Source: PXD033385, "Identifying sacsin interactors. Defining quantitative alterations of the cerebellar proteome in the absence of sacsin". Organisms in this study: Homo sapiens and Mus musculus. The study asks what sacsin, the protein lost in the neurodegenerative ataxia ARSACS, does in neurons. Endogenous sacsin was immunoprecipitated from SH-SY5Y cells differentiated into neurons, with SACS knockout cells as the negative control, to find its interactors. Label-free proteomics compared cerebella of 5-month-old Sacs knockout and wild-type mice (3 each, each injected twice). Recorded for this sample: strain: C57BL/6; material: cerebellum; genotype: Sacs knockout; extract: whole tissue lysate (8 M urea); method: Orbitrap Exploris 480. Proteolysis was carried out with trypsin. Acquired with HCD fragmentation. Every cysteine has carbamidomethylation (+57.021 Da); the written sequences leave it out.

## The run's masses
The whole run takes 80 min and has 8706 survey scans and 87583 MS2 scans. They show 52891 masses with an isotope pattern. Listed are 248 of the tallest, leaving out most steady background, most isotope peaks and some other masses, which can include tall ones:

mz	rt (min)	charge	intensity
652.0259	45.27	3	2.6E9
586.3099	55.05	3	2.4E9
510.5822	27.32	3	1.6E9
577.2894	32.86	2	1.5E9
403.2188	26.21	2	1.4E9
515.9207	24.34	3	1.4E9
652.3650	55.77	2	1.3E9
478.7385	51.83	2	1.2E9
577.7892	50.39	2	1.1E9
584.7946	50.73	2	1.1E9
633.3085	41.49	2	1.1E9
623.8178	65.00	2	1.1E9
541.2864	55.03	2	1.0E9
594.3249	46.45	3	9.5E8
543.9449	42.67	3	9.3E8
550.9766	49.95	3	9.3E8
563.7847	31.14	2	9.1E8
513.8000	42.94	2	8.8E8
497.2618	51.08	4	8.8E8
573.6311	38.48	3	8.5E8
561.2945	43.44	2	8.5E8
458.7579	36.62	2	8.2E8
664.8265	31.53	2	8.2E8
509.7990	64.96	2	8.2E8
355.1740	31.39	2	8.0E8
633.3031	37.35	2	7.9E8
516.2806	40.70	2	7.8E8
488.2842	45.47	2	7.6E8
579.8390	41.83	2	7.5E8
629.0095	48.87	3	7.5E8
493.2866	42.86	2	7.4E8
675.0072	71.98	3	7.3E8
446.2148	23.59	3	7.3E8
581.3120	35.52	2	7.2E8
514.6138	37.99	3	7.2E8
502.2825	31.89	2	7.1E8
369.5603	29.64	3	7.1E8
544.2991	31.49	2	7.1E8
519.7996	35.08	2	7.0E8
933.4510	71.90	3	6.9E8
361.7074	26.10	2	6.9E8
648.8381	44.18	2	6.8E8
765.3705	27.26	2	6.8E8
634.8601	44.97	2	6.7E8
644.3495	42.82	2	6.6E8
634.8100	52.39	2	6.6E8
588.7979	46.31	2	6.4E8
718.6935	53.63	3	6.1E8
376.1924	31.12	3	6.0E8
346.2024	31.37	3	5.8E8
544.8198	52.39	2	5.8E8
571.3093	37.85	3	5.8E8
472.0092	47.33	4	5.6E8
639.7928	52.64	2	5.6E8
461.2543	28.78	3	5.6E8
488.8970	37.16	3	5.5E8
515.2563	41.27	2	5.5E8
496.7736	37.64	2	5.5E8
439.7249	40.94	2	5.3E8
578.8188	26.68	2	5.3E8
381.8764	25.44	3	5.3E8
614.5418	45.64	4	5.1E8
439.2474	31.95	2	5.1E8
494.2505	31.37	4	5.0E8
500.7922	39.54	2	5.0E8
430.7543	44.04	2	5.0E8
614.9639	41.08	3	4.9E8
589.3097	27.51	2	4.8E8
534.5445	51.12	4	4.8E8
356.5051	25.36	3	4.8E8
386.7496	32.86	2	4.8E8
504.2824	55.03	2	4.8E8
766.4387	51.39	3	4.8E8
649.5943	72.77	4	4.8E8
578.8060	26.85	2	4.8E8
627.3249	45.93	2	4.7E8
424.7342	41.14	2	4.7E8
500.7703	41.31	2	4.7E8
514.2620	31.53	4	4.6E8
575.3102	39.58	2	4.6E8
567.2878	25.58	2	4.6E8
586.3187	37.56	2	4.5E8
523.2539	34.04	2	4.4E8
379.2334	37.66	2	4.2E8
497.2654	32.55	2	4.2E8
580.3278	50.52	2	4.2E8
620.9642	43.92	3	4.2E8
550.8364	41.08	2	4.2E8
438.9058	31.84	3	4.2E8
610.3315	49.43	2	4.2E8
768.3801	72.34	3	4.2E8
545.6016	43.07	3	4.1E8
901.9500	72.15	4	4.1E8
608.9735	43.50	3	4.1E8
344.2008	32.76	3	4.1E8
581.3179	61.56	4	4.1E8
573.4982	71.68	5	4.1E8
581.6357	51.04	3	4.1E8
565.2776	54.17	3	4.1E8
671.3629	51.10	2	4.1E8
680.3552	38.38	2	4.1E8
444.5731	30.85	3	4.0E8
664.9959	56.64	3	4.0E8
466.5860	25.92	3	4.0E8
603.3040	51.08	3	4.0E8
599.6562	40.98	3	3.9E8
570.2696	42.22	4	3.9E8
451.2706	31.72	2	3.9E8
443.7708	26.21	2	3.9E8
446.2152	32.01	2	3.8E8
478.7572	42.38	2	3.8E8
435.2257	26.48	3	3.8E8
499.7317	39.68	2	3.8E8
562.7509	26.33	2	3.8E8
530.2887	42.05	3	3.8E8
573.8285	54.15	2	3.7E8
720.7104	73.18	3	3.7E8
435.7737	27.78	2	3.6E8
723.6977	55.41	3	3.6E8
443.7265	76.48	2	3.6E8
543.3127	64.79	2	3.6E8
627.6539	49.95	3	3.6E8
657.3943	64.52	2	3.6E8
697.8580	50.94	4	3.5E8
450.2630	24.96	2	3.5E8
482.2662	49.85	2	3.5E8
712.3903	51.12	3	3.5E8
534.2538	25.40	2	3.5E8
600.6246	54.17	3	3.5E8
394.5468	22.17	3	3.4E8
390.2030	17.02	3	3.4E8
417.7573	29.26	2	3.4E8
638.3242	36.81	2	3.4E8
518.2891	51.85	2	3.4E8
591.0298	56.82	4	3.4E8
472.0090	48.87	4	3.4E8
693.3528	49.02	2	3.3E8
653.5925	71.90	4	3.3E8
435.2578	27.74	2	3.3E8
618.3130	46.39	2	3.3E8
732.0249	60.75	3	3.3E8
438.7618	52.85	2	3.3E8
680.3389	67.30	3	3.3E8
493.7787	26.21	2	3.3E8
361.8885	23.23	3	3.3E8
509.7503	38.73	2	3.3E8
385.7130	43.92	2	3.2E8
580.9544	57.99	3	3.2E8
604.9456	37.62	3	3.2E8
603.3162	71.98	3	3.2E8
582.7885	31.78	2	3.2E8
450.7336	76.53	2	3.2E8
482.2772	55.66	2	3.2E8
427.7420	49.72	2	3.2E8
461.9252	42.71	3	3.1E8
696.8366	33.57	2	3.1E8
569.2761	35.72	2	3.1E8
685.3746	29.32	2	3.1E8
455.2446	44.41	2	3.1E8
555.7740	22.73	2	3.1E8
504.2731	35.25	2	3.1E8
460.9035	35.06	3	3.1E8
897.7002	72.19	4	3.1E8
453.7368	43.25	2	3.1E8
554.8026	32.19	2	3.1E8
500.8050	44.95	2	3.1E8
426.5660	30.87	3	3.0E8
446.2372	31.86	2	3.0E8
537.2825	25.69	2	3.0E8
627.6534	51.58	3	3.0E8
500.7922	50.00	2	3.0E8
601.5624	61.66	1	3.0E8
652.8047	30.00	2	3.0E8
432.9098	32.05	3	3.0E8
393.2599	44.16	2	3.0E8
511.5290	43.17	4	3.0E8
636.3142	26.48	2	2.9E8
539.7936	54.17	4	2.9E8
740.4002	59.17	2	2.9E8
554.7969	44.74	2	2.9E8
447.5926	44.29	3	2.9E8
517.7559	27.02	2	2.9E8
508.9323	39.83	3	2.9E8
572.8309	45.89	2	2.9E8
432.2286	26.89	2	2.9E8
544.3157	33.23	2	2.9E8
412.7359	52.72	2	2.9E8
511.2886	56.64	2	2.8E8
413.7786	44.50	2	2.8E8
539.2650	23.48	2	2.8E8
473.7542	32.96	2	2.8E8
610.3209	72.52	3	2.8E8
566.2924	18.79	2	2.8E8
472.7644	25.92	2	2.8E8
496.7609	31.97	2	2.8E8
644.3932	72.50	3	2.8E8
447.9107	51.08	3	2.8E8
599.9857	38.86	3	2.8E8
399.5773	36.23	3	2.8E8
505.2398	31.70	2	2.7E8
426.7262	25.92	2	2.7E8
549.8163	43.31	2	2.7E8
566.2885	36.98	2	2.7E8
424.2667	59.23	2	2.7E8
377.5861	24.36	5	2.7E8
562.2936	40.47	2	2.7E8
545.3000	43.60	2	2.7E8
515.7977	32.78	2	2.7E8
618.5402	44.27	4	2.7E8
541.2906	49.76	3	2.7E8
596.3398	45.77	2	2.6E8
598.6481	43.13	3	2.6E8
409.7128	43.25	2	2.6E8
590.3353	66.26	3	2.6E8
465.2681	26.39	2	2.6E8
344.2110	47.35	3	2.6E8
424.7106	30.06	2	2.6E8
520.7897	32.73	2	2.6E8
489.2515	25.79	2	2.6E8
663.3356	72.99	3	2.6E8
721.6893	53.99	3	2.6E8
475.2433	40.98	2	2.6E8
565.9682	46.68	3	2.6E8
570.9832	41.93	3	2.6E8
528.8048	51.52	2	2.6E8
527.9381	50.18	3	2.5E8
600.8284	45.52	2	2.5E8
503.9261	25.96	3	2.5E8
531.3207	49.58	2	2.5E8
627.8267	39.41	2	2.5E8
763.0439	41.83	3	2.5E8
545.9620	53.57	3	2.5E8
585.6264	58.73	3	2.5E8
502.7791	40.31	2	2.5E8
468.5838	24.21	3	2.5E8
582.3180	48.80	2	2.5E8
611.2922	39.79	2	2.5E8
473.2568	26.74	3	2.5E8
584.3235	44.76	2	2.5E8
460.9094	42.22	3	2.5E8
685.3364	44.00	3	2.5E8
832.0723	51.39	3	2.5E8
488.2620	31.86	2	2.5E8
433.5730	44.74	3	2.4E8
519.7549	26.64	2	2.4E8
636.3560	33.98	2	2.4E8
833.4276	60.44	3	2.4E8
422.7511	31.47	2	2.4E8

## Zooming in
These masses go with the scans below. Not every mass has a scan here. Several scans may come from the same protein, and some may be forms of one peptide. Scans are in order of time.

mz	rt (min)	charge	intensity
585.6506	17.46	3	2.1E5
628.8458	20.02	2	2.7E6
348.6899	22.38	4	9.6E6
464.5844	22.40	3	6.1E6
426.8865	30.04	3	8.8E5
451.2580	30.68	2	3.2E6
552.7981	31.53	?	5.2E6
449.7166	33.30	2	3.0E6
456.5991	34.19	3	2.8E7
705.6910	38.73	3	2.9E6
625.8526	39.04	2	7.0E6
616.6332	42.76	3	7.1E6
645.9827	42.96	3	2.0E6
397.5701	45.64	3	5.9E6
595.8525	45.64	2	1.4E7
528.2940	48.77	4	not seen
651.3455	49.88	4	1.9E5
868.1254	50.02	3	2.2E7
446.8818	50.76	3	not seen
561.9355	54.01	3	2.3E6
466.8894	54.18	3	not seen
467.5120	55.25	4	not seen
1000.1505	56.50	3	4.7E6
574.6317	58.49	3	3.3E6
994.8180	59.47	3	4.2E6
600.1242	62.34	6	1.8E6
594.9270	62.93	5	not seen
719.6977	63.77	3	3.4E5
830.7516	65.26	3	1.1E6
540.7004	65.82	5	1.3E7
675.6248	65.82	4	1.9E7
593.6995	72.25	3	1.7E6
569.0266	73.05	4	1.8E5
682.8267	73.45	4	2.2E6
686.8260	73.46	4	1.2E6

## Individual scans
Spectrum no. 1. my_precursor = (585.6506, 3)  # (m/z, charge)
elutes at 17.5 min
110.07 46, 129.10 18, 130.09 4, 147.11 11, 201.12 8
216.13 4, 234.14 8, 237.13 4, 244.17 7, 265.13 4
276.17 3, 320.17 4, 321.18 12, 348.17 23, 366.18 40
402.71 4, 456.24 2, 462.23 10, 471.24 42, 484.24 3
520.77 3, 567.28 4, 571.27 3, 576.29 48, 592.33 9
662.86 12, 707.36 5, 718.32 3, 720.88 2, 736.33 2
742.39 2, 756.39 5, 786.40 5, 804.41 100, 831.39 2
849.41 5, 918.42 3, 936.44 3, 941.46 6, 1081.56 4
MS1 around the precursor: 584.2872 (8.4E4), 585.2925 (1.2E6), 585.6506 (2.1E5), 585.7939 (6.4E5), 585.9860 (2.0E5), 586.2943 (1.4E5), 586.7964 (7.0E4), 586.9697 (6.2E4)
Fragment assignments: 129.10 (y1-H2O); 130.09 (y1-NH3); 147.11 (y1); 244.17 (y2); 456.24 (y5-NH3); 662.86 (y13²⁺); 720.88 (b15²⁺); 756.39 (b16²⁺)
Match: AGSSKPEASRPLTTGAPK
ID confidence: about even
Protein: NADH dehydrogenase (Ubiquinone) flavoprotein 3 (Ndufv3, Q91WP8), if the peptide is right
Likely also present: QVHPDTGISSK [z=2] - 234.14 (y2); 321.18 (y3); 592.33 (y6); 707.36 (y7); 804.41 (y8); 941.46 (y9)

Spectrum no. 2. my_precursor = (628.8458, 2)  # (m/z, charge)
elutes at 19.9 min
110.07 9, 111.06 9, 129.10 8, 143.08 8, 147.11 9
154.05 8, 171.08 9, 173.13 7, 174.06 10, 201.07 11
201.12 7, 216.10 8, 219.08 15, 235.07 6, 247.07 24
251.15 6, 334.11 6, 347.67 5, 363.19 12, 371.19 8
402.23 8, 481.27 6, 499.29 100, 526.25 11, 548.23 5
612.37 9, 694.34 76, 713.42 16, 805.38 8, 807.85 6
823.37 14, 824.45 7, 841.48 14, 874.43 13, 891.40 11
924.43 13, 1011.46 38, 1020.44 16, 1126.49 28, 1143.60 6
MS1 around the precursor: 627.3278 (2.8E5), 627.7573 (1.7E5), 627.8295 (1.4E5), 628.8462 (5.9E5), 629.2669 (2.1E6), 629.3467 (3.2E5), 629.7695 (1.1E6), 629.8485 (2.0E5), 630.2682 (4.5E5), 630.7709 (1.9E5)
Fragment assignments: 129.10 (y1-H2O); 147.11 (y1); 173.13 (a2); 201.12 (b2); 402.23 (y4); 481.27 (y5-H2O); 499.29 (y5); 612.37 (y6); 713.42 (y7); 824.45 (y8-NH3); 841.48 (y8); 1143.60 (y11)
Match: ISSQQTIPPSAK
ID confidence: almost certain
Protein: Isocitrate dehydrogenase [NAD] subunit gamma 1, mitochondrial (Idh3g, P70404)

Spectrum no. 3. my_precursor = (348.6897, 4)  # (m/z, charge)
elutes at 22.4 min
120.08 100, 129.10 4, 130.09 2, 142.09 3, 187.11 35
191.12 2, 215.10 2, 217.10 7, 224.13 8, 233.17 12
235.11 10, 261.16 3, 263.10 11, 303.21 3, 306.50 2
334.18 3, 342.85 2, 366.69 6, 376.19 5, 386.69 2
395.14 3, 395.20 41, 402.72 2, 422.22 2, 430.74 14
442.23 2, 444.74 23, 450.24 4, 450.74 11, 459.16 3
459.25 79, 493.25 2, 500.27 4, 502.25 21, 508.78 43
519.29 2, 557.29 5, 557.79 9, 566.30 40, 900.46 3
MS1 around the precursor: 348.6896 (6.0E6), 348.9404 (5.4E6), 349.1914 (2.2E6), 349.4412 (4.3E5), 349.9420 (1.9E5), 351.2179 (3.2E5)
Fragment assignments: 120.08 (immonium F); 129.10 (y1-H2O); 130.09 (y1-NH3); 187.11 (int. DV-CO); 215.10 (int. DV); 233.17 (a2); 235.11 (int. FD-CO); 261.16 (b2); 263.10 (int. FD); 303.21 (y2); 306.50 (y8³⁺); 376.19 (b3); 422.22 (y7-NH3²⁺); 430.74 (y7²⁺); 450.24 (y8-H2O²⁺); 450.74 (y8-NH3²⁺); 459.25 (y8²⁺); 500.27 (y9-NH3²⁺); 508.78 (y9²⁺); 519.29 (y4); 557.29 (y10-H2O²⁺); 557.79 (y10-NH3²⁺); 566.30 (y10²⁺); 900.46 (y8-NH3)
Match: LFDVGGQRSERK
ID confidence: almost certain
Protein: Guanine nucleotide-binding protein G(o) subunit alpha (Gnao1, P18872)

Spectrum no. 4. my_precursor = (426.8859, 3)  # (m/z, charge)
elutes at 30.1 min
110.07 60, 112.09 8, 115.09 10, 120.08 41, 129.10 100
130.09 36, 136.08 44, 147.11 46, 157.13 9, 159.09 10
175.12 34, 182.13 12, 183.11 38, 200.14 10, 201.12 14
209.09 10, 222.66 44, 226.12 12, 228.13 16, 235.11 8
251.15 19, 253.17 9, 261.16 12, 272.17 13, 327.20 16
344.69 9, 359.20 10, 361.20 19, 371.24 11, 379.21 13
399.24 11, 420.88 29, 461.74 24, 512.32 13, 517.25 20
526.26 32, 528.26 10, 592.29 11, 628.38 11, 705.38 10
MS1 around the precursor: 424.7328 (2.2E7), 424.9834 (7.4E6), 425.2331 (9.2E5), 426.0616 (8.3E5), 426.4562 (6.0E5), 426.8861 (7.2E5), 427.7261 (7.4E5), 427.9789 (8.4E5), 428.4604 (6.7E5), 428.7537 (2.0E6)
Fragment assignments: 112.09 (immonium R-NH3); 120.08 (immonium F); 175.12 (y1); 200.14 (a2); 222.66 (y3²⁺); 228.13 (b2); 344.69 (y5²⁺); 420.88 (prec-H2O³⁺); 461.74 (y7²⁺); 517.25 (y8-H2O²⁺); 526.26 (y8²⁺)
Match: QVESFEDLRR
ID confidence: almost certain
Protein: THO complex subunit 2 (Thoc2, B1AZI6)

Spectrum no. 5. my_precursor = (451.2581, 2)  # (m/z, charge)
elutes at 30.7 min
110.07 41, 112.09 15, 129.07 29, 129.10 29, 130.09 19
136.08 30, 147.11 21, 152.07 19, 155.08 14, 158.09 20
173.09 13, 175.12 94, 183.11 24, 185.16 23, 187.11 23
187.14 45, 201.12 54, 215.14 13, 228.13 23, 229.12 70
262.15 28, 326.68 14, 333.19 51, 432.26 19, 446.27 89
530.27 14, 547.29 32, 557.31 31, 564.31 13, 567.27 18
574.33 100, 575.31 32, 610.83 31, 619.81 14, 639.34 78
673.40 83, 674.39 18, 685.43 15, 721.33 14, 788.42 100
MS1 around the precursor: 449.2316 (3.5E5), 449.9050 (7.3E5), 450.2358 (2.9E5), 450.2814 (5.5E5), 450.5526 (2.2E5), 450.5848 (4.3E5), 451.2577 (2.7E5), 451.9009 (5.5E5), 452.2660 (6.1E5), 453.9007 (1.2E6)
Fragment assignments: 112.09 (immonium R-NH3); 158.09 (y1-NH3); 175.12 (y1); 201.12 (a2); 228.13 (int. VQ); 229.12 (b2); 262.15 (y2); 333.19 (y3); 446.27 (y4); 557.31 (y5-NH3); 574.33 (y5); 673.40 (y6); 788.42 (y7)
Match: LDVQLASR
ID confidence: almost certain
Protein: COMM domain-containing protein 2 (Commd2, Q8BXC6)

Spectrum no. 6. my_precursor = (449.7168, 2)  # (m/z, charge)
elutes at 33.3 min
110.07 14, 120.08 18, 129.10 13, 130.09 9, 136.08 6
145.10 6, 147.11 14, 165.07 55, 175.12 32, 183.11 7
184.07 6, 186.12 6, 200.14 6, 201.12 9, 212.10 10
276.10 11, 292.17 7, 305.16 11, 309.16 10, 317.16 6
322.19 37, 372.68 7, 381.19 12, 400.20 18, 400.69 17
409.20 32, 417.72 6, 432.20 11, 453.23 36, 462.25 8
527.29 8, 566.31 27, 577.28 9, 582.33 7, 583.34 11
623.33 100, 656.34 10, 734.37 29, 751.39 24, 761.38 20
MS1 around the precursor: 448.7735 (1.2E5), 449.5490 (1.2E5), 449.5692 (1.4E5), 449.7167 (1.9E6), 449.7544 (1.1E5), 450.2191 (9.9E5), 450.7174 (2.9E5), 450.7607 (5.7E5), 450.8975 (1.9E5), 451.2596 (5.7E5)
Fragment assignments: 120.08 (immonium F); 175.12 (y1); 212.10 (b2-CH4SO); 276.10 (b2); 305.16 (y2-NH3); 322.19 (y2); 417.72 (prec-CH4SO²⁺); 453.23 (y3); 566.31 (y4); 623.33 (y5); 734.37 (y6-NH3); 751.39 (y6)
Match: M[Oxidation]QGLMFR
ID confidence: almost certain
Protein: Protein FAM136A (Fam136a, Q9CR98)
Likely also present: RLEQEIDGVMR [z=3] - 462.25 (y4); 527.29 (b4); 577.28 (y5); 656.34 (b5)

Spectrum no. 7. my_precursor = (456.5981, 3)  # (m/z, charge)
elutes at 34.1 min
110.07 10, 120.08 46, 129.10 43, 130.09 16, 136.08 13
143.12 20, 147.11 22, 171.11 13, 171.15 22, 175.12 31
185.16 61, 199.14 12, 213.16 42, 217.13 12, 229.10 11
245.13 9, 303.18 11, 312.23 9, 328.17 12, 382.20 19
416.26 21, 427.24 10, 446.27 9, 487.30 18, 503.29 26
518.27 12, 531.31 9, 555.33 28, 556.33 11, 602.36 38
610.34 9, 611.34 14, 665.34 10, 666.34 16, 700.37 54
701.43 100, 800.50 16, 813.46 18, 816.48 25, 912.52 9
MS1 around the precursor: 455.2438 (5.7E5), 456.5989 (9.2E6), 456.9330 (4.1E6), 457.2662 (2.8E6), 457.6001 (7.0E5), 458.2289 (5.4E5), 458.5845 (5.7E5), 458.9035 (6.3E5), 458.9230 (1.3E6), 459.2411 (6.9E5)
Fragment assignments: 175.12 (y1); 303.18 (y2); 312.23 (int. VVL); 328.17 (int. PMV); 416.26 (y3); 427.24 (int. PMVV); 487.30 (y4); 555.33 (b5); 556.33 (y5); 611.34 (y12-H2O²⁺); 700.37 (y7); 813.46 (y8); 912.52 (y9)
Match: KPMVVLGSS[Dehydrated]ALQR
ID confidence: more likely than not
Could also be: KPMVVLGS[Dehydrated]SALQR (less likely)
Positional isomers that this scan does not fully resolve.
Protein: NADH-ubiquinone oxidoreductase 75 kDa subunit, mitochondrial (Ndufs1, Q91VD9)

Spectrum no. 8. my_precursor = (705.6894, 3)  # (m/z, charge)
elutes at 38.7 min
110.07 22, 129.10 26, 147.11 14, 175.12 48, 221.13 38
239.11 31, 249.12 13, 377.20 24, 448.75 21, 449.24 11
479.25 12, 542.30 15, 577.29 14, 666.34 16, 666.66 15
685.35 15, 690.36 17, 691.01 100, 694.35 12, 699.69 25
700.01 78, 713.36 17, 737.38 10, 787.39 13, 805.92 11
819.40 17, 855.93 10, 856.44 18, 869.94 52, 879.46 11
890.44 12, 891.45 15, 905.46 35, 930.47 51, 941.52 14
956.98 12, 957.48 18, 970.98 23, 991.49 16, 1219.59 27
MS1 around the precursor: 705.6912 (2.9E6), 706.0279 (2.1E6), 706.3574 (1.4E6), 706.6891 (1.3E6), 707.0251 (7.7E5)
Fragment assignments: 110.07 (immonium H); 175.12 (y1); 239.11 (b2); 377.20 (y3); 448.75 (b7²⁺); 690.36 (y6); 699.69 (prec-H2O³⁺); 700.01 (prec-NH3³⁺); 713.36 (b12²⁺); 787.39 (y14²⁺); 819.40 (y7); 856.44 (y15-H2O²⁺); 869.94 (b15²⁺); 879.46 (b7-NH3); 890.44 (y8); 905.46 (b16²⁺); 930.47 (y16-NH3²⁺); 970.98 (b17²⁺); 991.49 (y9); 1219.59 (y11)
Match: THFRTPRPMTAELAEAMR
ID confidence: almost certain
Protein: Contactin-associated protein 1 (Cntnap1, O54991)

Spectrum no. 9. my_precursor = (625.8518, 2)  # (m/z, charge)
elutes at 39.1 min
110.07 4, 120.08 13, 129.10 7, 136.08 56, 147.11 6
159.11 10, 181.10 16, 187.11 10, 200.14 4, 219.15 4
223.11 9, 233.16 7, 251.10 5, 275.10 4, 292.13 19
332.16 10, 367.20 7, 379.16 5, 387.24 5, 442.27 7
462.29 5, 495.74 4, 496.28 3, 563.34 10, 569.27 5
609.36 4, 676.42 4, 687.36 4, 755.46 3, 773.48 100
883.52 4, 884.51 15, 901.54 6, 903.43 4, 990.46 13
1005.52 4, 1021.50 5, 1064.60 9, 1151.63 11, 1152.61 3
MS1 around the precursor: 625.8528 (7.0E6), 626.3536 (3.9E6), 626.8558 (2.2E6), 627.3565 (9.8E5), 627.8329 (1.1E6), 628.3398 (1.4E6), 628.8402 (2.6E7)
Fragment assignments: 129.10 (y1-H2O); 136.08 (immonium Y); 147.11 (y1); 159.11 (a2); 187.11 (b2); 223.11 (int. SY-CO); 251.10 (int. SY); 292.13 (int. YQ); 332.16 (b3-H2O); 379.16 (int. SYQ); 387.24 (y7²⁺); 442.27 (y8-H2O²⁺); 462.29 (y4); 563.34 (y5); 676.42 (y6); 755.46 (y7-H2O); 773.48 (y7); 883.52 (y8-H2O); 884.51 (y8-NH3); 901.54 (y8); 1064.60 (y9); 1151.63 (y10)
Match: VSYQPITTTLK
ID confidence: almost certain
Protein: Sodium channel protein type 1 subunit alpha (Scn1a, A2APX8)

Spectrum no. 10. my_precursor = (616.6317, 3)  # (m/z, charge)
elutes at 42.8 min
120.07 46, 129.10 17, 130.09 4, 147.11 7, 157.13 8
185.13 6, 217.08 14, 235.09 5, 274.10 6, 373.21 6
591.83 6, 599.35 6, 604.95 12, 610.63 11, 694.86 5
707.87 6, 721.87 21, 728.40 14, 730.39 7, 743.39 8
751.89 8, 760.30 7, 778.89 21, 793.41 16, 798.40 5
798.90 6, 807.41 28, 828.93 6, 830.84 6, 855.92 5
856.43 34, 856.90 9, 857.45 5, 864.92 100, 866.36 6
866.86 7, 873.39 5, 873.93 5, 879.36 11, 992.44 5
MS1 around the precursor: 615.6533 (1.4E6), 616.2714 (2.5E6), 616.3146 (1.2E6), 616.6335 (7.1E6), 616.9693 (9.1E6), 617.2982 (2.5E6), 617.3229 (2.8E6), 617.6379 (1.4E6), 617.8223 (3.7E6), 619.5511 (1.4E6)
Fragment assignments: 120.07 (y1); 217.08 (y2-H2O); 235.09 (y2); 274.10 (y3-H2O); 591.83 (b10²⁺); 599.35 (b5); 610.63 (prec-H2O³⁺); 721.87 (b12²⁺); 728.40 (b6); 778.89 (b13²⁺); 798.40 (b14-H2O²⁺); 798.90 (b14-NH3²⁺); 807.41 (b14²⁺); 855.92 (b15-H2O²⁺); 864.92 (b15²⁺); 879.36 (y8); 992.44 (y9)
Match: ISRLEEQLGRMENGDT
ID confidence: almost certain
Protein: Coronin-1B (Coro1b, Q9WUM3)

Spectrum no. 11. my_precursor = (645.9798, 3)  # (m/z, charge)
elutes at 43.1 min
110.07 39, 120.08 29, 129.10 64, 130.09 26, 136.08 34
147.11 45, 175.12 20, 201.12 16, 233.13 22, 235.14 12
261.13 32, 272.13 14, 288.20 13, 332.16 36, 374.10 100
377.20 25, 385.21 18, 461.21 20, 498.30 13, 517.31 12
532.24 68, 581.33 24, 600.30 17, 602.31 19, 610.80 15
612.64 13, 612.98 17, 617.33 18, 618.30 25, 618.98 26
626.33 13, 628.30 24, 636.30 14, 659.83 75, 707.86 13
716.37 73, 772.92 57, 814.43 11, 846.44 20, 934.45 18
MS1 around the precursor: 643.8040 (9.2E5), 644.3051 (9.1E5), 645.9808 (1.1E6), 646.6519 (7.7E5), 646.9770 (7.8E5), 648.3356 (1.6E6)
Fragment assignments: 129.10 (y1-H2O); 130.09 (y1-NH3); 147.11 (y1); 201.12 (int. SI); 233.13 (int. M[Oxidation]I-CO); 261.13 (int. M[Oxidation]I); 374.10 (b3-H2O); 377.20 (y3); 602.31 (y10²⁺); 659.83 (y11²⁺); 707.86 (y12-NH3²⁺); 716.37 (y12²⁺); 772.92 (y13²⁺); 846.44 (y14²⁺); 934.45 (y8)
Match: EDM[Oxidation]IIDRINENSITEK
ID confidence: about even
Could also be: EDM[Oxidation]LIDRINENSITEK (about even)
These differ only by I and L, which have the same mass.
Protein: Sodium channel protein type 1 subunit alpha (Scn1a, A2APX8)

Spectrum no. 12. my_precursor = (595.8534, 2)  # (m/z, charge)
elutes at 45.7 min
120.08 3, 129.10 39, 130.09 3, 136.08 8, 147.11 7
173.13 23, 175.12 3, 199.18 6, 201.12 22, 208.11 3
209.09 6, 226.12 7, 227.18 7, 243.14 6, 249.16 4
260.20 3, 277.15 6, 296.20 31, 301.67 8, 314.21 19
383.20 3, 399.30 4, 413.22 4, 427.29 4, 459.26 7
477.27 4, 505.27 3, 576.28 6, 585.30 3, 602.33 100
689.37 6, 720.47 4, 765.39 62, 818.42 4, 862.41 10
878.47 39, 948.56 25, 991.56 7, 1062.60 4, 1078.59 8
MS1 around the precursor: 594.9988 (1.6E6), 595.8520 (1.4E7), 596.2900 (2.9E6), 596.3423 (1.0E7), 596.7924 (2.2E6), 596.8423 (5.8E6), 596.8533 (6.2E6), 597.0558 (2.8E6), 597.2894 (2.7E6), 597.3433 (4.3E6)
Fragment assignments: 129.10 (y1-H2O); 130.09 (y1-NH3); 136.08 (immonium Y); 147.11 (y1); 226.12 (b2-NH3); 243.14 (b2); 260.20 (y2); 720.47 (y6); 818.42 (b7); 948.56 (y8); 1062.60 (y9)
Match: KNPMALYILK
ID confidence: highly likely
Protein: Hepatic and glial cell adhesion molecule (Hepacam, Q640R3)
Likely also present: LSILYPATTGR [z=2] - 175.12 (y1); 201.12 (b2); 314.21 (b3); 427.29 (b4); 505.27 (y5); 602.33 (y6); 765.39 (y7); 878.47 (y8); 991.56 (y9); 1078.59 (y10)

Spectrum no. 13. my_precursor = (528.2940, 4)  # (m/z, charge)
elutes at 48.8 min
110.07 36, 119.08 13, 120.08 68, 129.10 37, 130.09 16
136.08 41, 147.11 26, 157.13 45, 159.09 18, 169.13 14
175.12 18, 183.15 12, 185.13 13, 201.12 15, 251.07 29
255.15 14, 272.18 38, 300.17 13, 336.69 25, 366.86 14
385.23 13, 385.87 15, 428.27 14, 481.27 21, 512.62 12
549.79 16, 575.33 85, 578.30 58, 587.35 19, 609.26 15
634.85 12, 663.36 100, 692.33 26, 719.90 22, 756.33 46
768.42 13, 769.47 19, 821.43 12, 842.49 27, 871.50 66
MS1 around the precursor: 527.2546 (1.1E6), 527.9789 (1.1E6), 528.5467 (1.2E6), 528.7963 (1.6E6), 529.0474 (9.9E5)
Fragment assignments: 110.07 (immonium H); 120.08 (immonium F); 136.08 (immonium Y); 157.13 (int. AL-CO); 175.12 (y1); 185.13 (int. AL); 255.15 (y2-NH3); 272.18 (y2); 336.69 (b6²⁺); 366.86 (y9³⁺); 385.87 (y10³⁺); 428.27 (b4); 481.27 (y8²⁺); 512.62 (y14³⁺); 549.79 (y9²⁺); 575.33 (b5); 578.30 (y10²⁺); 634.85 (y11²⁺); 663.36 (y12²⁺); 719.90 (y13²⁺); 768.42 (y14²⁺); 842.49 (b8)
Match: SRALFPLGLGHAAEYVRPR
ID confidence: highly likely
Protein: Ubiquinone biosynthesis monooxygenase COQ6, mitochondrial (Coq6, Q8R1S0)

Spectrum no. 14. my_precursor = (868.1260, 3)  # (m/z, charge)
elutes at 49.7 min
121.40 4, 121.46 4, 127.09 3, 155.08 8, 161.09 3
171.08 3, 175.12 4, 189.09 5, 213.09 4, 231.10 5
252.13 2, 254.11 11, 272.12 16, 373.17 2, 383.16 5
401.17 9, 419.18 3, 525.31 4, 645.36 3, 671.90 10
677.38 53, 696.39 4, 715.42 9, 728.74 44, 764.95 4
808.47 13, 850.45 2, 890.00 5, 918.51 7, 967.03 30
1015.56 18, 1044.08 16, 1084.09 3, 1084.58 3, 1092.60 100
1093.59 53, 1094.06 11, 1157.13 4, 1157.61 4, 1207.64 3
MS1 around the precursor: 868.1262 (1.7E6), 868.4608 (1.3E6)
Fragment assignments: 127.09 (int. PG-CO); 155.08 (int. PG); 161.09 (a2); 171.08 (b2-H2O); 175.12 (y1); 189.09 (b2); 213.09 (int. TE-H2O); 231.10 (int. TE); 252.13 (int. PGP); 272.12 (b3-H2O); 401.17 (b4-H2O); 419.18 (b4); 525.31 (y10²⁺); 671.90 (y13²⁺); 715.42 (y14²⁺); 764.95 (y15²⁺); 808.47 (y16²⁺); 890.00 (y17²⁺); 918.51 (y18²⁺); 967.03 (y19²⁺); 1015.56 (y20²⁺); 1044.08 (y21²⁺); 1084.09 (y22-NH3²⁺); 1092.60 (y22²⁺); 1157.13 (y23²⁺); 1207.64 (y24²⁺)
Match: STTEPGPPGYSVSPPVPGRSPGLPIR
ID confidence: almost certain
Protein: Hepatic and glial cell adhesion molecule (Hepacam, Q640R3)

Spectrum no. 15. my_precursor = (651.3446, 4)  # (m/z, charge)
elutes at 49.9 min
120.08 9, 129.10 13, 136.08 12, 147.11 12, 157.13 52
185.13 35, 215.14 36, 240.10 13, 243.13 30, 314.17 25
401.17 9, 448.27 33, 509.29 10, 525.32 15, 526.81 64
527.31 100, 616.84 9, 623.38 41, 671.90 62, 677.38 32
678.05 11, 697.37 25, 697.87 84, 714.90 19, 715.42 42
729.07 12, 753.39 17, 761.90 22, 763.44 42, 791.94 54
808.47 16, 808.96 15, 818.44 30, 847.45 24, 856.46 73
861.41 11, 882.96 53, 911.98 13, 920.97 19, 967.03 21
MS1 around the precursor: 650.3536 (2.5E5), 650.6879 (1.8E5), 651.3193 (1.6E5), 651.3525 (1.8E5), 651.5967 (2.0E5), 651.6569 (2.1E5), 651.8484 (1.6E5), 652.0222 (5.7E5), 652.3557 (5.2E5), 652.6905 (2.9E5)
The same neutral mass as scan 14, in a different charge state and at about the same time. The peaks in common include scan 14's y10²⁺, y13²⁺, y14²⁺, y16²⁺ and y19²⁺.
Fragment assignments: 136.08 (immonium Y); 401.17 (b4-H2O); 525.32 (y10²⁺); 623.38 (y12²⁺); 671.90 (y13²⁺); 677.38 (y20³⁺); 715.42 (y14²⁺); 808.47 (y16²⁺); 967.03 (y19²⁺)
Match: STTEPGPPGYSVSPPVPGRSPGLPIR
ID confidence: highly likely
Protein: Hepatic and glial cell adhesion molecule (Hepacam, Q640R3)

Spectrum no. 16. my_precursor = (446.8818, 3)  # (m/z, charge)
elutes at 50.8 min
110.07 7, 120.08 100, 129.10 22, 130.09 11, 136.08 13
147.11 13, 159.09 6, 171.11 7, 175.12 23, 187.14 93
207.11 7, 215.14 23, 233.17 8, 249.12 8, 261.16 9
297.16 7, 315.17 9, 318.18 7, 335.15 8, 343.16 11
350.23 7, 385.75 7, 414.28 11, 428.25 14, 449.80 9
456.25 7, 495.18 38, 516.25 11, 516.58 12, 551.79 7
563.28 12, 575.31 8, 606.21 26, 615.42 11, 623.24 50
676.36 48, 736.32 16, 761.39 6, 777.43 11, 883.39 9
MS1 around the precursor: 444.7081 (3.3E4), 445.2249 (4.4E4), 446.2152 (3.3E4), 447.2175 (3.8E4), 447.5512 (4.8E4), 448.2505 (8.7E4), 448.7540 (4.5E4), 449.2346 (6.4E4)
Fragment assignments: 120.08 (immonium F); 171.11 (b2); 175.12 (y1); 315.17 (a4); 318.18 (int. GLF); 335.15 (y2); 343.16 (b4); 428.25 (a5); 456.25 (b5); 495.18 (y3); 606.21 (y4-NH3); 623.24 (y4); 736.32 (y5); 883.39 (y6)
Match: LGDGLFLQCCR
ID confidence: almost certain
Protein: Isocitrate dehydrogenase [NAD] subunit gamma 1, mitochondrial (Idh3g, P70404)

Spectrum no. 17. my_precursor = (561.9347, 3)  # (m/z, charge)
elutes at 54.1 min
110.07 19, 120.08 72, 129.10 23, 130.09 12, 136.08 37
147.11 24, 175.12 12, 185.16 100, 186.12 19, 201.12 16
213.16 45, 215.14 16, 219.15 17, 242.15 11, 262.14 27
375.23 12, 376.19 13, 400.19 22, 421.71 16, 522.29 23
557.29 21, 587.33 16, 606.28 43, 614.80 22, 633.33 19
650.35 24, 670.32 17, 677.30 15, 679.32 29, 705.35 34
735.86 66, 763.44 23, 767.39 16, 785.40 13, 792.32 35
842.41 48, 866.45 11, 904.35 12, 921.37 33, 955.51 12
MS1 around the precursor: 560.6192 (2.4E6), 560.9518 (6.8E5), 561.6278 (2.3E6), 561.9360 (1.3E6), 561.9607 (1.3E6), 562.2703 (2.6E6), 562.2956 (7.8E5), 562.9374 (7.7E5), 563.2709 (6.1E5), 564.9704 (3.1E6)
Fragment assignments: 120.08 (immonium F); 129.10 (y1-H2O); 130.09 (y1-NH3); 136.08 (immonium Y); 147.11 (y1); 262.14 (y2); 375.23 (y3); 376.19 (int. FLD); 400.19 (b3); 522.29 (y4); 633.33 (y5-NH3); 650.35 (y5); 677.30 (b5); 763.44 (y6); 792.32 (b6); 904.35 (b7-NH3); 921.37 (b7)
Match: [Acetyl]-SRNYNDELQFLDK
ID confidence: almost certain
Protein: RNA-splicing ligase RtcB homolog (Rtcb, Q99LF4)

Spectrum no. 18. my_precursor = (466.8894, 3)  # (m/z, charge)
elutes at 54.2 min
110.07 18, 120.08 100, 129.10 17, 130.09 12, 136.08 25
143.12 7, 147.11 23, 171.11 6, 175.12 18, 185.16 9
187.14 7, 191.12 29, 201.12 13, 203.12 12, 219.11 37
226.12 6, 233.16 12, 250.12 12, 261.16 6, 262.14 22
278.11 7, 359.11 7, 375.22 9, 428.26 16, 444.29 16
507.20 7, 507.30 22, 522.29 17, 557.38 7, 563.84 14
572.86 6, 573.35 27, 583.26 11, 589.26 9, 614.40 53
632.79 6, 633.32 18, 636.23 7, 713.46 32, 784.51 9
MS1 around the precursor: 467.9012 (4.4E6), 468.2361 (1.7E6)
Relative to scan 17, this peptide measures about 285.14 Da lighter. Recurring here: that scan's y1, y2, y3 and y4. Moved by the same mass: scan 17's b7 to 636.23 (b5 here).
Fragment assignments: 120.08 (immonium F); 129.10 (y1-H2O); 130.09 (y1-NH3); 136.08 (immonium Y); 147.11 (y1); 250.12 (a2); 262.14 (y2); 278.11 (b2); 375.22 (y3); 522.29 (y4); 633.32 (y5-NH3); 636.23 (b5)
Match: NYNDELQFLDK
ID confidence: almost certain
Protein: RNA-splicing ligase RtcB homolog (Rtcb, Q99LF4)

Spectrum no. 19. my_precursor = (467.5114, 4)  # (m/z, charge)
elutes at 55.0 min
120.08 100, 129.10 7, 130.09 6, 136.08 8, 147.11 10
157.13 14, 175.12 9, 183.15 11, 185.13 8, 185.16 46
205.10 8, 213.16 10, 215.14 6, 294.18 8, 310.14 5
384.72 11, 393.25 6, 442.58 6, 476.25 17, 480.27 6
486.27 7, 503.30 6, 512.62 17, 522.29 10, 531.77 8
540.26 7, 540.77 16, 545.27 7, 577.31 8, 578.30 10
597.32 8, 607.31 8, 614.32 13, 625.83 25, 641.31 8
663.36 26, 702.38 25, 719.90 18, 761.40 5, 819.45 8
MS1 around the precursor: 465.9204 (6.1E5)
Compared with scan 13, the neutral mass is about 243.13 Da lighter. Shared peaks include that scan's y1, y10²⁺, y12²⁺, y13²⁺ and y14³⁺. Shifted by that mass: scan 13's b4 to 185.13 (b2 here).
Fragment assignments: 120.08 (immonium F); 136.08 (immonium Y); 157.13 (a2); 175.12 (y1); 185.13 (b2); 384.72 (y14⁴⁺); 442.58 (y12³⁺); 480.27 (y13³⁺); 512.62 (y14³⁺); 578.30 (y10²⁺); 663.36 (y12²⁺); 719.90 (y13²⁺); 819.45 (y6)
Match: ALFPLGLGHAAEYVRPR
ID confidence: highly likely
Protein: Ubiquinone biosynthesis monooxygenase COQ6, mitochondrial (Coq6, Q8R1S0)

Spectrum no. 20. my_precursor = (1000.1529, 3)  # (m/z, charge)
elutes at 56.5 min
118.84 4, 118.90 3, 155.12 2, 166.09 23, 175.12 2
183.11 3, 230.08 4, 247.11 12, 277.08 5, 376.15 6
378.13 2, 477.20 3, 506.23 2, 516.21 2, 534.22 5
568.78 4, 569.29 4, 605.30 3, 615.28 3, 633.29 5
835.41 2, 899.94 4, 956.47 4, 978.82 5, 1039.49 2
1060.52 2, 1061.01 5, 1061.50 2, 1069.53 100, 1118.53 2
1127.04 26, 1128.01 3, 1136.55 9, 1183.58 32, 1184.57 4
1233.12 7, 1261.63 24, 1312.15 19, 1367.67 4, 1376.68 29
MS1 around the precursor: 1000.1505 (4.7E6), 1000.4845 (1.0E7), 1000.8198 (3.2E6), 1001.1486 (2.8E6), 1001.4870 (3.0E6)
Fragment assignments: 175.12 (y1); 183.11 (b2-CH4SO); 247.11 (b2); 277.08 (int. M[Oxidation]E); 376.15 (b3); 378.13 (int. M[Oxidation]ET); 477.20 (b4); 506.23 (a5); 516.21 (b5-H2O); 534.22 (b5); 568.78 (y11²⁺); 569.29 (b6-CH4SO); 605.30 (a6); 615.28 (b6-H2O); 633.29 (b6); 835.41 (y8); 899.94 (y16²⁺); 956.47 (y17²⁺); 978.82 (prec-CH4SO³⁺); 1039.49 (y10); 1060.52 (y19-H2O²⁺); 1061.01 (y19-NH3²⁺); 1069.53 (y19²⁺); 1118.53 (y11-H2O); 1127.04 (y20²⁺); 1136.55 (y11); 1183.58 (y21²⁺); 1233.12 (y22²⁺); 1261.63 (y23²⁺); 1312.15 (y24²⁺); 1367.67 (y25-H2O²⁺); 1376.68 (y25²⁺)
Match: VM[Oxidation]ETGVIDPEIQRYNTPGFSGCLSGVR
ID confidence: almost certain
Protein: Contactin-associated protein 1 (Cntnap1, O54991)

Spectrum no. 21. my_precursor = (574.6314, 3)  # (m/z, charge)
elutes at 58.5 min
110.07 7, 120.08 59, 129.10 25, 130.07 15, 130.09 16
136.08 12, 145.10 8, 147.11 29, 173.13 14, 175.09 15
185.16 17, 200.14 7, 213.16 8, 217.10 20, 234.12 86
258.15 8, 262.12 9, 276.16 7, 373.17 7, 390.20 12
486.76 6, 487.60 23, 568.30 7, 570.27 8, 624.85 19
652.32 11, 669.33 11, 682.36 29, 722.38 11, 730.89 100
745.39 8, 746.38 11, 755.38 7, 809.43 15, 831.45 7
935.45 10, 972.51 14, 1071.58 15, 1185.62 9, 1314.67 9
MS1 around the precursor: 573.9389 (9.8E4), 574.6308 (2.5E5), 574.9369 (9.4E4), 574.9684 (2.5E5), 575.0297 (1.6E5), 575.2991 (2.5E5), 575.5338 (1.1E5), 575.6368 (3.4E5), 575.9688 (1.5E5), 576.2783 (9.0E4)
Fragment assignments: 120.08 (immonium F); 129.10 (y1-H2O); 130.09 (y1-NH3); 136.08 (immonium Y); 147.11 (y1); 185.16 (int. IV-CO); 213.16 (int. IV); 234.12 (a2); 258.15 (y2-H2O); 262.12 (b2); 276.16 (y2); 373.17 (y3-NH3); 390.20 (y3); 487.60 (y12³⁺); 568.30 (y9²⁺); 624.85 (y10²⁺); 652.32 (y5); 682.36 (y11²⁺); 722.38 (y12-NH3²⁺); 730.89 (y12²⁺); 1314.67 (b11-H2O)
Match: NFPDLDRIVYVNEK
ID confidence: almost certain
Protein: Carboxypeptidase E (Cpe, Q00493)

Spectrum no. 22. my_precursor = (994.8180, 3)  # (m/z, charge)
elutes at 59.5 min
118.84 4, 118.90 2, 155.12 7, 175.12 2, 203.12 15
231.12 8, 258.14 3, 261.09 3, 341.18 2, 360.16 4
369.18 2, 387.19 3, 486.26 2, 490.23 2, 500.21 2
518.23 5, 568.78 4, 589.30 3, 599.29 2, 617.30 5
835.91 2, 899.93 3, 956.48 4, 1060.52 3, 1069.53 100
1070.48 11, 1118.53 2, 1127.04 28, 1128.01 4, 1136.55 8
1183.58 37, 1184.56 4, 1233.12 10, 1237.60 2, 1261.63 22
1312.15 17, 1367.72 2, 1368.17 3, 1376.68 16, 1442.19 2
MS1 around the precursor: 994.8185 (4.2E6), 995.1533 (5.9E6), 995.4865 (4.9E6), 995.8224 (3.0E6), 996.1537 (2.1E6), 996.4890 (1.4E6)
Against scan 20, the neutral mass is about 16.00 Da lighter. Shared peaks include that scan's y17²⁺, y19²⁺, y20²⁺, y21²⁺, y22²⁺, y23²⁺, y24²⁺ and y25²⁺. Shifted by that mass: scan 20's b3 to 360.16, b5 to 518.23, b6 to 617.30.
Fragment assignments: 175.12 (y1); 203.12 (a2); 231.12 (b2); 258.14 (int. TGV); 261.09 (int. ME); 360.16 (b3); 387.19 (int. ETGV); 490.23 (a5); 500.21 (b5-H2O); 518.23 (b5); 568.78 (y11²⁺); 589.30 (a6); 599.29 (b6-H2O); 617.30 (b6); 835.91 (y15²⁺); 899.93 (y16²⁺); 956.48 (y17²⁺); 1060.52 (y19-H2O²⁺); 1069.53 (y19²⁺); 1118.53 (y11-H2O); 1127.04 (y20²⁺); 1136.55 (y11); 1183.58 (y21²⁺); 1233.12 (y22²⁺); 1237.60 (y12); 1261.63 (y23²⁺); 1312.15 (y24²⁺); 1368.17 (y25-NH3²⁺); 1376.68 (y25²⁺); 1442.19 (y26²⁺)
Match: VMETGVIDPEIQRYNTPGFSGCLSGVR
ID confidence: almost certain
Protein: Contactin-associated protein 1 (Cntnap1, O54991)

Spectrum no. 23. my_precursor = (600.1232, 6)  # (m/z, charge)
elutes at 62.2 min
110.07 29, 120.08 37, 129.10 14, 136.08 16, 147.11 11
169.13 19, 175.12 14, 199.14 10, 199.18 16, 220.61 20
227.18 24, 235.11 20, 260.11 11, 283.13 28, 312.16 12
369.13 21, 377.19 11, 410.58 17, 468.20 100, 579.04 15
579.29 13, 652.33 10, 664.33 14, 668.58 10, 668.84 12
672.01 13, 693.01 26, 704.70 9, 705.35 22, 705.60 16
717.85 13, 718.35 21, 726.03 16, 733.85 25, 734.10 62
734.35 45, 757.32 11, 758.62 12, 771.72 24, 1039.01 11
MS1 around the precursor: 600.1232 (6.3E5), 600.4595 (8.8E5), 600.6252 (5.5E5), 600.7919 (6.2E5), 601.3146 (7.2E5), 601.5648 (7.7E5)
Fragment assignments: 110.07 (immonium H); 120.08 (immonium F); 175.12 (y1); 283.13 (b5²⁺); 312.16 (int. PVD); 369.13 (b3); 410.58 (y10³⁺); 468.20 (b4); 664.33 (b6); 693.01 (y18³⁺); 726.03 (y19³⁺); 771.72 (y20³⁺); 1039.01 (y18²⁺)
Match: HACVPVDFEEVHVSSNADEEDIRNAIM[Oxidation]AIRR
ID confidence: highly likely
Protein: Isocitrate dehydrogenase [NAD] subunit gamma 1, mitochondrial (Idh3g, P70404)

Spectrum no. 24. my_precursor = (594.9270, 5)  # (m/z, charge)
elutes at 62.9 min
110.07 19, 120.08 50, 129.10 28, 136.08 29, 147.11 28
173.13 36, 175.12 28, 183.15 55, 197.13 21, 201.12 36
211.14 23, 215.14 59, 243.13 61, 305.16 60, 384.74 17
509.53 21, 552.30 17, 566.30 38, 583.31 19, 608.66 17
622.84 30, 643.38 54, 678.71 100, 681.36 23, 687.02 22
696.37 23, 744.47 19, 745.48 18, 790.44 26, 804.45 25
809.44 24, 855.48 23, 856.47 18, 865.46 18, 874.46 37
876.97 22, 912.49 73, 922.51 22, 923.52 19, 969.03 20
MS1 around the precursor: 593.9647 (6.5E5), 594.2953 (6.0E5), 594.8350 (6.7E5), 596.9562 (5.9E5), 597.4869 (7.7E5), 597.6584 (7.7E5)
Fragment assignments: 136.08 (immonium Y); 175.12 (y1); 305.16 (y4²⁺); 583.31 (y15³⁺); 681.36 (y11²⁺); 865.46 (y15-H2O²⁺); 874.46 (y15²⁺)
Match: RDKPVTVVQSIGTEVIGTLRPDYRDR
ID confidence: about even
Protein: Hepatic and glial cell adhesion molecule (Hepacam, Q640R3), if the peptide is right

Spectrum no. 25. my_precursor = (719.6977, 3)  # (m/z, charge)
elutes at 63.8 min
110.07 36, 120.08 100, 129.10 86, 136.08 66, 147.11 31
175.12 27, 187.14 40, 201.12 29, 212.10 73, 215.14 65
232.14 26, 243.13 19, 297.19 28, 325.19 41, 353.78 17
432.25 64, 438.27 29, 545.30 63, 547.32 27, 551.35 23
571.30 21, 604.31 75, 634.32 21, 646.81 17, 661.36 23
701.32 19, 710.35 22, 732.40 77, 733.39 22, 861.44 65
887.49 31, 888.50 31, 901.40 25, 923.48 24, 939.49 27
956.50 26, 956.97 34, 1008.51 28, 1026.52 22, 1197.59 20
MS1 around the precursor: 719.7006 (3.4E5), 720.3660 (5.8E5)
Fragment assignments: 120.08 (immonium F); 175.12 (y1); 212.10 (b3); 232.14 (y2); 297.19 (a4); 325.19 (b4); 438.27 (b5); 547.32 (y5); 551.35 (b6); 661.36 (y6); 732.40 (y7); 861.44 (y8); 1008.51 (y9)
Match: PGGLLLGEEAPDFEANTTIGR
ID confidence: almost certain
Protein: a variant or close relative of Peroxiredoxin-6 (Prdx6, O08709)

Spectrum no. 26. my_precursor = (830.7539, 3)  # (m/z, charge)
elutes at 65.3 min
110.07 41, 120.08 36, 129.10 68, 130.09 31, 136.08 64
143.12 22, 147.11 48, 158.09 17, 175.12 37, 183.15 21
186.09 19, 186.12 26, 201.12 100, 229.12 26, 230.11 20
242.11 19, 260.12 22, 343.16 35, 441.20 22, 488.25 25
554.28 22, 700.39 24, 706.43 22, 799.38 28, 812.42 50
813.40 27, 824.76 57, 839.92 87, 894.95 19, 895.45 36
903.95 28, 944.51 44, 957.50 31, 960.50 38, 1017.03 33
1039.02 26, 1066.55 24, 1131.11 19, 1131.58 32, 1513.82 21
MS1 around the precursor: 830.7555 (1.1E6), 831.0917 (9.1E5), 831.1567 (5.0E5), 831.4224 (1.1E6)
Fragment assignments: 120.08 (immonium F); 129.10 (y1-H2O); 130.09 (y1-NH3); 136.08 (immonium Y); 147.11 (y1); 158.09 (int. NA-CO); 186.09 (int. NA); 201.12 (a2); 229.12 (b2); 343.16 (b3); 554.28 (int. PIIDD); 700.39 (y6); 813.40 (b15-H2O²⁺); 944.51 (y8); 957.50 (y17²⁺); 1039.02 (y18²⁺); 1131.58 (y20²⁺)
Match: DINAYNGETPTEKLPFPIIDDK
ID confidence: highly likely
Protein: Peroxiredoxin-6 (Prdx6, O08709)

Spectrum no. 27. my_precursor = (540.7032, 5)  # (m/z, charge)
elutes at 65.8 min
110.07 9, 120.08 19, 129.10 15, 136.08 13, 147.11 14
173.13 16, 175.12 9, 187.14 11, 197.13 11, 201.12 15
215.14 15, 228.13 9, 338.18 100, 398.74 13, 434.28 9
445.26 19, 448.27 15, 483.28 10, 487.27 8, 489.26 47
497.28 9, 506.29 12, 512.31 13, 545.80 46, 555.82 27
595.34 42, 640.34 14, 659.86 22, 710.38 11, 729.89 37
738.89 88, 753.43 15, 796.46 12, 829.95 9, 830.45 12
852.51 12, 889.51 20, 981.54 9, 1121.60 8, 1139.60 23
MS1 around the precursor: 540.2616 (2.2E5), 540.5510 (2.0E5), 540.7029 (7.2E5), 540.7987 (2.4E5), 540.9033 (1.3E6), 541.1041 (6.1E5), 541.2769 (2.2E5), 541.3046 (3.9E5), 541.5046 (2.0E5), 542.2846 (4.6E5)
Fragment assignments: 136.08 (immonium Y); 173.13 (int. VT-CO); 175.12 (y1); 187.14 (int. TL-CO); 197.13 (int. PV); 201.12 (int. VT); 215.14 (int. TL); 228.13 (int. VQ); 338.18 (y2); 398.74 (b7²⁺); 448.27 (b8²⁺); 489.26 (y8²⁺); 497.28 (b4); 512.31 (b9²⁺); 545.80 (y9²⁺); 555.82 (b10²⁺); 595.34 (y10²⁺); 659.86 (y11²⁺); 710.38 (y12²⁺); 729.89 (y13-H2O²⁺); 738.89 (y13²⁺); 796.46 (b7); 829.95 (y15-H2O²⁺); 830.45 (y15-H2O²⁺ 13C)
Match: RDKPVTVVQSIGTEVIGTLRPDYR
ID confidence: almost certain
Protein: Hepatic and glial cell adhesion molecule (Hepacam, Q640R3)

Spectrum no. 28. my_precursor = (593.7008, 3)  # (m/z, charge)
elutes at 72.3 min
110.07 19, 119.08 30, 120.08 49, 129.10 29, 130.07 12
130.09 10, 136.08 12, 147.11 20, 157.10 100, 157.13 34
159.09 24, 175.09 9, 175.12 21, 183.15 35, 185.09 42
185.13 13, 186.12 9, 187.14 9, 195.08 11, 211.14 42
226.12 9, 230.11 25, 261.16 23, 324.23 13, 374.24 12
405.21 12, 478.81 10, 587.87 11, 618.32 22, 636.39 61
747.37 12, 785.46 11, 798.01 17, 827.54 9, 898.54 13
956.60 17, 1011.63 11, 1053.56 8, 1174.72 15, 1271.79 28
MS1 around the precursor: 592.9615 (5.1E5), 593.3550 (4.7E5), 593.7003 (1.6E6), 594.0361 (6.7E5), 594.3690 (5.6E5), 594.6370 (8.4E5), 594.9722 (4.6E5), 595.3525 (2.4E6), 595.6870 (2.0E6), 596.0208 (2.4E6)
Fragment assignments: 110.07 (immonium H); 129.10 (y1-H2O); 130.09 (y1-NH3); 147.11 (y1); 157.10 (a2); 183.15 (int. PI-CO); 185.09 (b2); 211.14 (int. PI); 261.16 (y2); 324.23 (int. PIL); 374.24 (y3); 587.87 (y10²⁺); 636.39 (y11²⁺); 798.01 (y14²⁺); 827.54 (y7); 1174.72 (y10); 1271.79 (y11)
Match: SPPILPPHLLQVILNK
ID confidence: highly likely
Protein: 5'-AMP-activated protein kinase subunit beta-2 (Prkab2, Q6PAM0)

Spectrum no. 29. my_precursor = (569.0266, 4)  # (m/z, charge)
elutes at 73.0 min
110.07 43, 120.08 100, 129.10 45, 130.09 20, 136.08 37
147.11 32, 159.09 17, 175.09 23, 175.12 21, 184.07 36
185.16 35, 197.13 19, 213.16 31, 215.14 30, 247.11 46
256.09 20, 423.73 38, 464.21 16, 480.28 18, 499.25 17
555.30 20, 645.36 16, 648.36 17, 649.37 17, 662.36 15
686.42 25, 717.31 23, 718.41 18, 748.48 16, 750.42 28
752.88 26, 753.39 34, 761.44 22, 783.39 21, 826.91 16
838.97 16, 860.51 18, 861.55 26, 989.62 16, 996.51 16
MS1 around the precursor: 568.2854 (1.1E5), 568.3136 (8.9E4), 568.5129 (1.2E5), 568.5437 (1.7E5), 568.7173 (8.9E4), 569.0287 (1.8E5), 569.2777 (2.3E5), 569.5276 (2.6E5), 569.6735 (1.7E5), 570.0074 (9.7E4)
Fragment assignments: 110.07 (immonium H); 120.08 (immonium F); 129.10 (y1-H2O); 130.09 (y1-NH3); 147.11 (y1); 256.09 (b3-H2O); 555.30 (y10²⁺); 662.36 (y12²⁺); 783.39 (y7); 826.91 (y15-H2O²⁺); 996.51 (y9)
Match: GSELESAM[Oxidation]ETLINVFHAHSGK
ID confidence: highly likely
Protein: Protein S100 (S100a1, Q91V77)

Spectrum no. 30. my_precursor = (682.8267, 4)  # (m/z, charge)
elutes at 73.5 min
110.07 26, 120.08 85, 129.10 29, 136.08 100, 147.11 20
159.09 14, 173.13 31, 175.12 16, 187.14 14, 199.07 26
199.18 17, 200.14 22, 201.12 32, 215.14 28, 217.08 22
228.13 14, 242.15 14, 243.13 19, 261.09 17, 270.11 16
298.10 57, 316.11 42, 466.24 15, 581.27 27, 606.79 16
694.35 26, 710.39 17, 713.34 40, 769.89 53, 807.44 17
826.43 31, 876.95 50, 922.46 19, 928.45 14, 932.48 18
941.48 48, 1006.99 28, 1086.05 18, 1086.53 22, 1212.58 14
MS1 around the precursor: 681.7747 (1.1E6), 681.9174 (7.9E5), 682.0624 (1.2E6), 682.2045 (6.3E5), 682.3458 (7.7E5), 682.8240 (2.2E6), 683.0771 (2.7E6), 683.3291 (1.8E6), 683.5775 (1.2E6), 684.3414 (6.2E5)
Fragment assignments: 110.07 (immonium H); 120.08 (immonium F); 129.10 (y1-H2O); 147.11 (y1); 187.14 (int. TL-CO); 199.07 (int. SE-H2O); 200.14 (int. IN-CO); 215.14 (int. TL); 217.08 (int. SE); 228.13 (int. IN); 243.13 (int. EL); 261.09 (int. ME); 298.10 (b3-H2O); 316.11 (b3); 606.79 (y11²⁺); 713.34 (y13²⁺); 769.89 (y14²⁺); 826.43 (y15²⁺); 876.95 (y16²⁺); 928.45 (y9); 932.48 (y17-H2O²⁺); 941.48 (y17²⁺); 1006.99 (y18²⁺); 1212.58 (y11)
Match: [Acetyl]-GSELESAMETLINVFHAHSGKEGDK
ID confidence: highly likely
Protein: Protein S100 (S100a1, Q91V77)

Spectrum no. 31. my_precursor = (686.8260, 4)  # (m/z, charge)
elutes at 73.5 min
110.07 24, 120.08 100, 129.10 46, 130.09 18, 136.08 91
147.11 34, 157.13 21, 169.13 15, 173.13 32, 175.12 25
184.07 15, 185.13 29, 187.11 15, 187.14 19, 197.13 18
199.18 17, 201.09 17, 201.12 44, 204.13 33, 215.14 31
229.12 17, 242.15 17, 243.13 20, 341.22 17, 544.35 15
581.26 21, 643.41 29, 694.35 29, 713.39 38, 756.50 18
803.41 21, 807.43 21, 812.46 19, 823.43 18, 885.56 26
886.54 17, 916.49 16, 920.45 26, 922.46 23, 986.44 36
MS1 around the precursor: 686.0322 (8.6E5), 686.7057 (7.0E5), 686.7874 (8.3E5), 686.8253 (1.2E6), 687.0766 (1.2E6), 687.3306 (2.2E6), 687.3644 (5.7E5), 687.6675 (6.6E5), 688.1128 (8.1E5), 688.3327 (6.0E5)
Fragment assignments: 110.07 (immonium H); 120.08 (immonium F); 129.10 (y1-H2O); 130.09 (y1-NH3); 147.11 (y1)
Match: [Acetyl]-GSELESAM[Oxidation]ETLINVFHAHSGKEGDK
ID confidence: about even
Could also be: ALRSAQGDGPTSGHWDGGAEKADFNAK as its M+1 isotope (less likely)
Different peptides fit this precursor.
Protein: Protein S100 (S100a1, Q91V77), if the peptide is right

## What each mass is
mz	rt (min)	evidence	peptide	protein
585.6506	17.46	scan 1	AGSSKPEASRPLTTGAPK (uncertain)	Ndufv3, if the peptide is right
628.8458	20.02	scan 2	ISSQQTIPPSAK	Idh3g
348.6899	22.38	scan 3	LFDVGGQRSERK	Gnao1
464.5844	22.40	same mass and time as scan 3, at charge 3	LFDVGGQRSERK	Gnao1
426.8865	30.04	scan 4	QVESFEDLRR	Thoc2
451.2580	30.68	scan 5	LDVQLASR	Commd2
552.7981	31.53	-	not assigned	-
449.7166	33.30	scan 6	M[Oxidation]QGLMFR	Fam136a
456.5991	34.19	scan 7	KPMVVLGSS[Dehydrated]ALQR (site uncertain)	Ndufs1
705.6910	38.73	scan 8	THFRTPRPMTAELAEAMR	Cntnap1
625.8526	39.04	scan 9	VSYQPITTTLK	Scn1a
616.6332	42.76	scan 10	ISRLEEQLGRMENGDT	Coro1b
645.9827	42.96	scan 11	EDM[Oxidation]IIDRINENSITEK (I or L uncertain)	Scn1a
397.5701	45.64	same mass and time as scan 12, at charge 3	KNPMALYILK	Hepacam
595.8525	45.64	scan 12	KNPMALYILK	Hepacam
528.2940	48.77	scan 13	SRALFPLGLGHAAEYVRPR	Coq6
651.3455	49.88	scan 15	STTEPGPPGYSVSPPVPGRSPGLPIR	Hepacam
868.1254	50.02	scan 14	STTEPGPPGYSVSPPVPGRSPGLPIR	Hepacam
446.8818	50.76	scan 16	LGDGLFLQCCR	Idh3g
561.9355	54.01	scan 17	[Acetyl]-SRNYNDELQFLDK	Rtcb
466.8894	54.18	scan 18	NYNDELQFLDK	Rtcb
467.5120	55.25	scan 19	ALFPLGLGHAAEYVRPR	Coq6
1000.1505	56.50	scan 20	VM[Oxidation]ETGVIDPEIQRYNTPGFSGCLSGVR	Cntnap1
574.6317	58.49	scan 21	NFPDLDRIVYVNEK	Cpe
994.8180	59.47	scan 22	VMETGVIDPEIQRYNTPGFSGCLSGVR	Cntnap1
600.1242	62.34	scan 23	HACVPVDFEEVHVSSNADEEDIRNAIM[Oxidation]AIRR	Idh3g
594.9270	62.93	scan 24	RDKPVTVVQSIGTEVIGTLRPDYRDR (uncertain)	Hepacam, if the peptide is right
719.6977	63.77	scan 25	PGGLLLGEEAPDFEANTTIGR	a variant or close relative of Prdx6
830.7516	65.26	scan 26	DINAYNGETPTEKLPFPIIDDK	Prdx6
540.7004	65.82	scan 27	RDKPVTVVQSIGTEVIGTLRPDYR	Hepacam
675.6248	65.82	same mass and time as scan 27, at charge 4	RDKPVTVVQSIGTEVIGTLRPDYR	Hepacam
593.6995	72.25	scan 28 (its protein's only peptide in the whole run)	SPPILPPHLLQVILNK	Prkab2 (rests on one peptide)
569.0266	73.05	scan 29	GSELESAM[Oxidation]ETLINVFHAHSGK	S100a1
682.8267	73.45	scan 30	[Acetyl]-GSELESAMETLINVFHAHSGKEGDK	S100a1
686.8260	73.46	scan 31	[Acetyl]-GSELESAM[Oxidation]ETLINVFHAHSGKEGDK (only a guess)	S100a1, if the peptide is right

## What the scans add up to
- Scans 2, 16 and 23: 3 peptides of Isocitrate dehydrogenase [NAD] subunit gamma 1, mitochondrial (Idh3g, P70404). These scans cover residues 39-50, 79-109 and 227-237 of its 393 residues.
- Scans 8, 20 and 22: 2 peptides of Contactin-associated protein 1 (Cntnap1, O54991). These scans cover residues 1189-1215 and 1224-1241 of its 1385 residues.
- Scans 9 and 11: 2 peptides of Sodium channel protein type 1 subunit alpha (Scn1a, A2APX8). These scans cover residues 1901-1911 and 1957-1972 of its 2009 residues.
- Scans 12, 14, 15 and 27: 3 peptides of Hepatic and glial cell adhesion molecule (Hepacam, Q640R3). These scans cover residues 73-96, 307-316 and 333-358 of its 418 residues. Scan 24 may belong here too.
- Scans 13 and 19: 2 peptides of Ubiquinone biosynthesis monooxygenase COQ6, mitochondrial (Coq6, Q8R1S0). These scans cover residues 350-368 of its 476 residues.
- Scans 17 and 18: 2 peptides of RNA-splicing ligase RtcB homolog (Rtcb, Q99LF4). These scans cover residues 2-14 of its 505 residues.
- Scans 25 and 26: 2 peptides of Peroxiredoxin-6 (Prdx6, O08709) or of its close relatives.
- Scans 29 and 30: 2 peptides of Protein S100 (S100a1, Q91V77). These scans cover residues 2-26 of its 94 residues. Scan 31 may belong here too.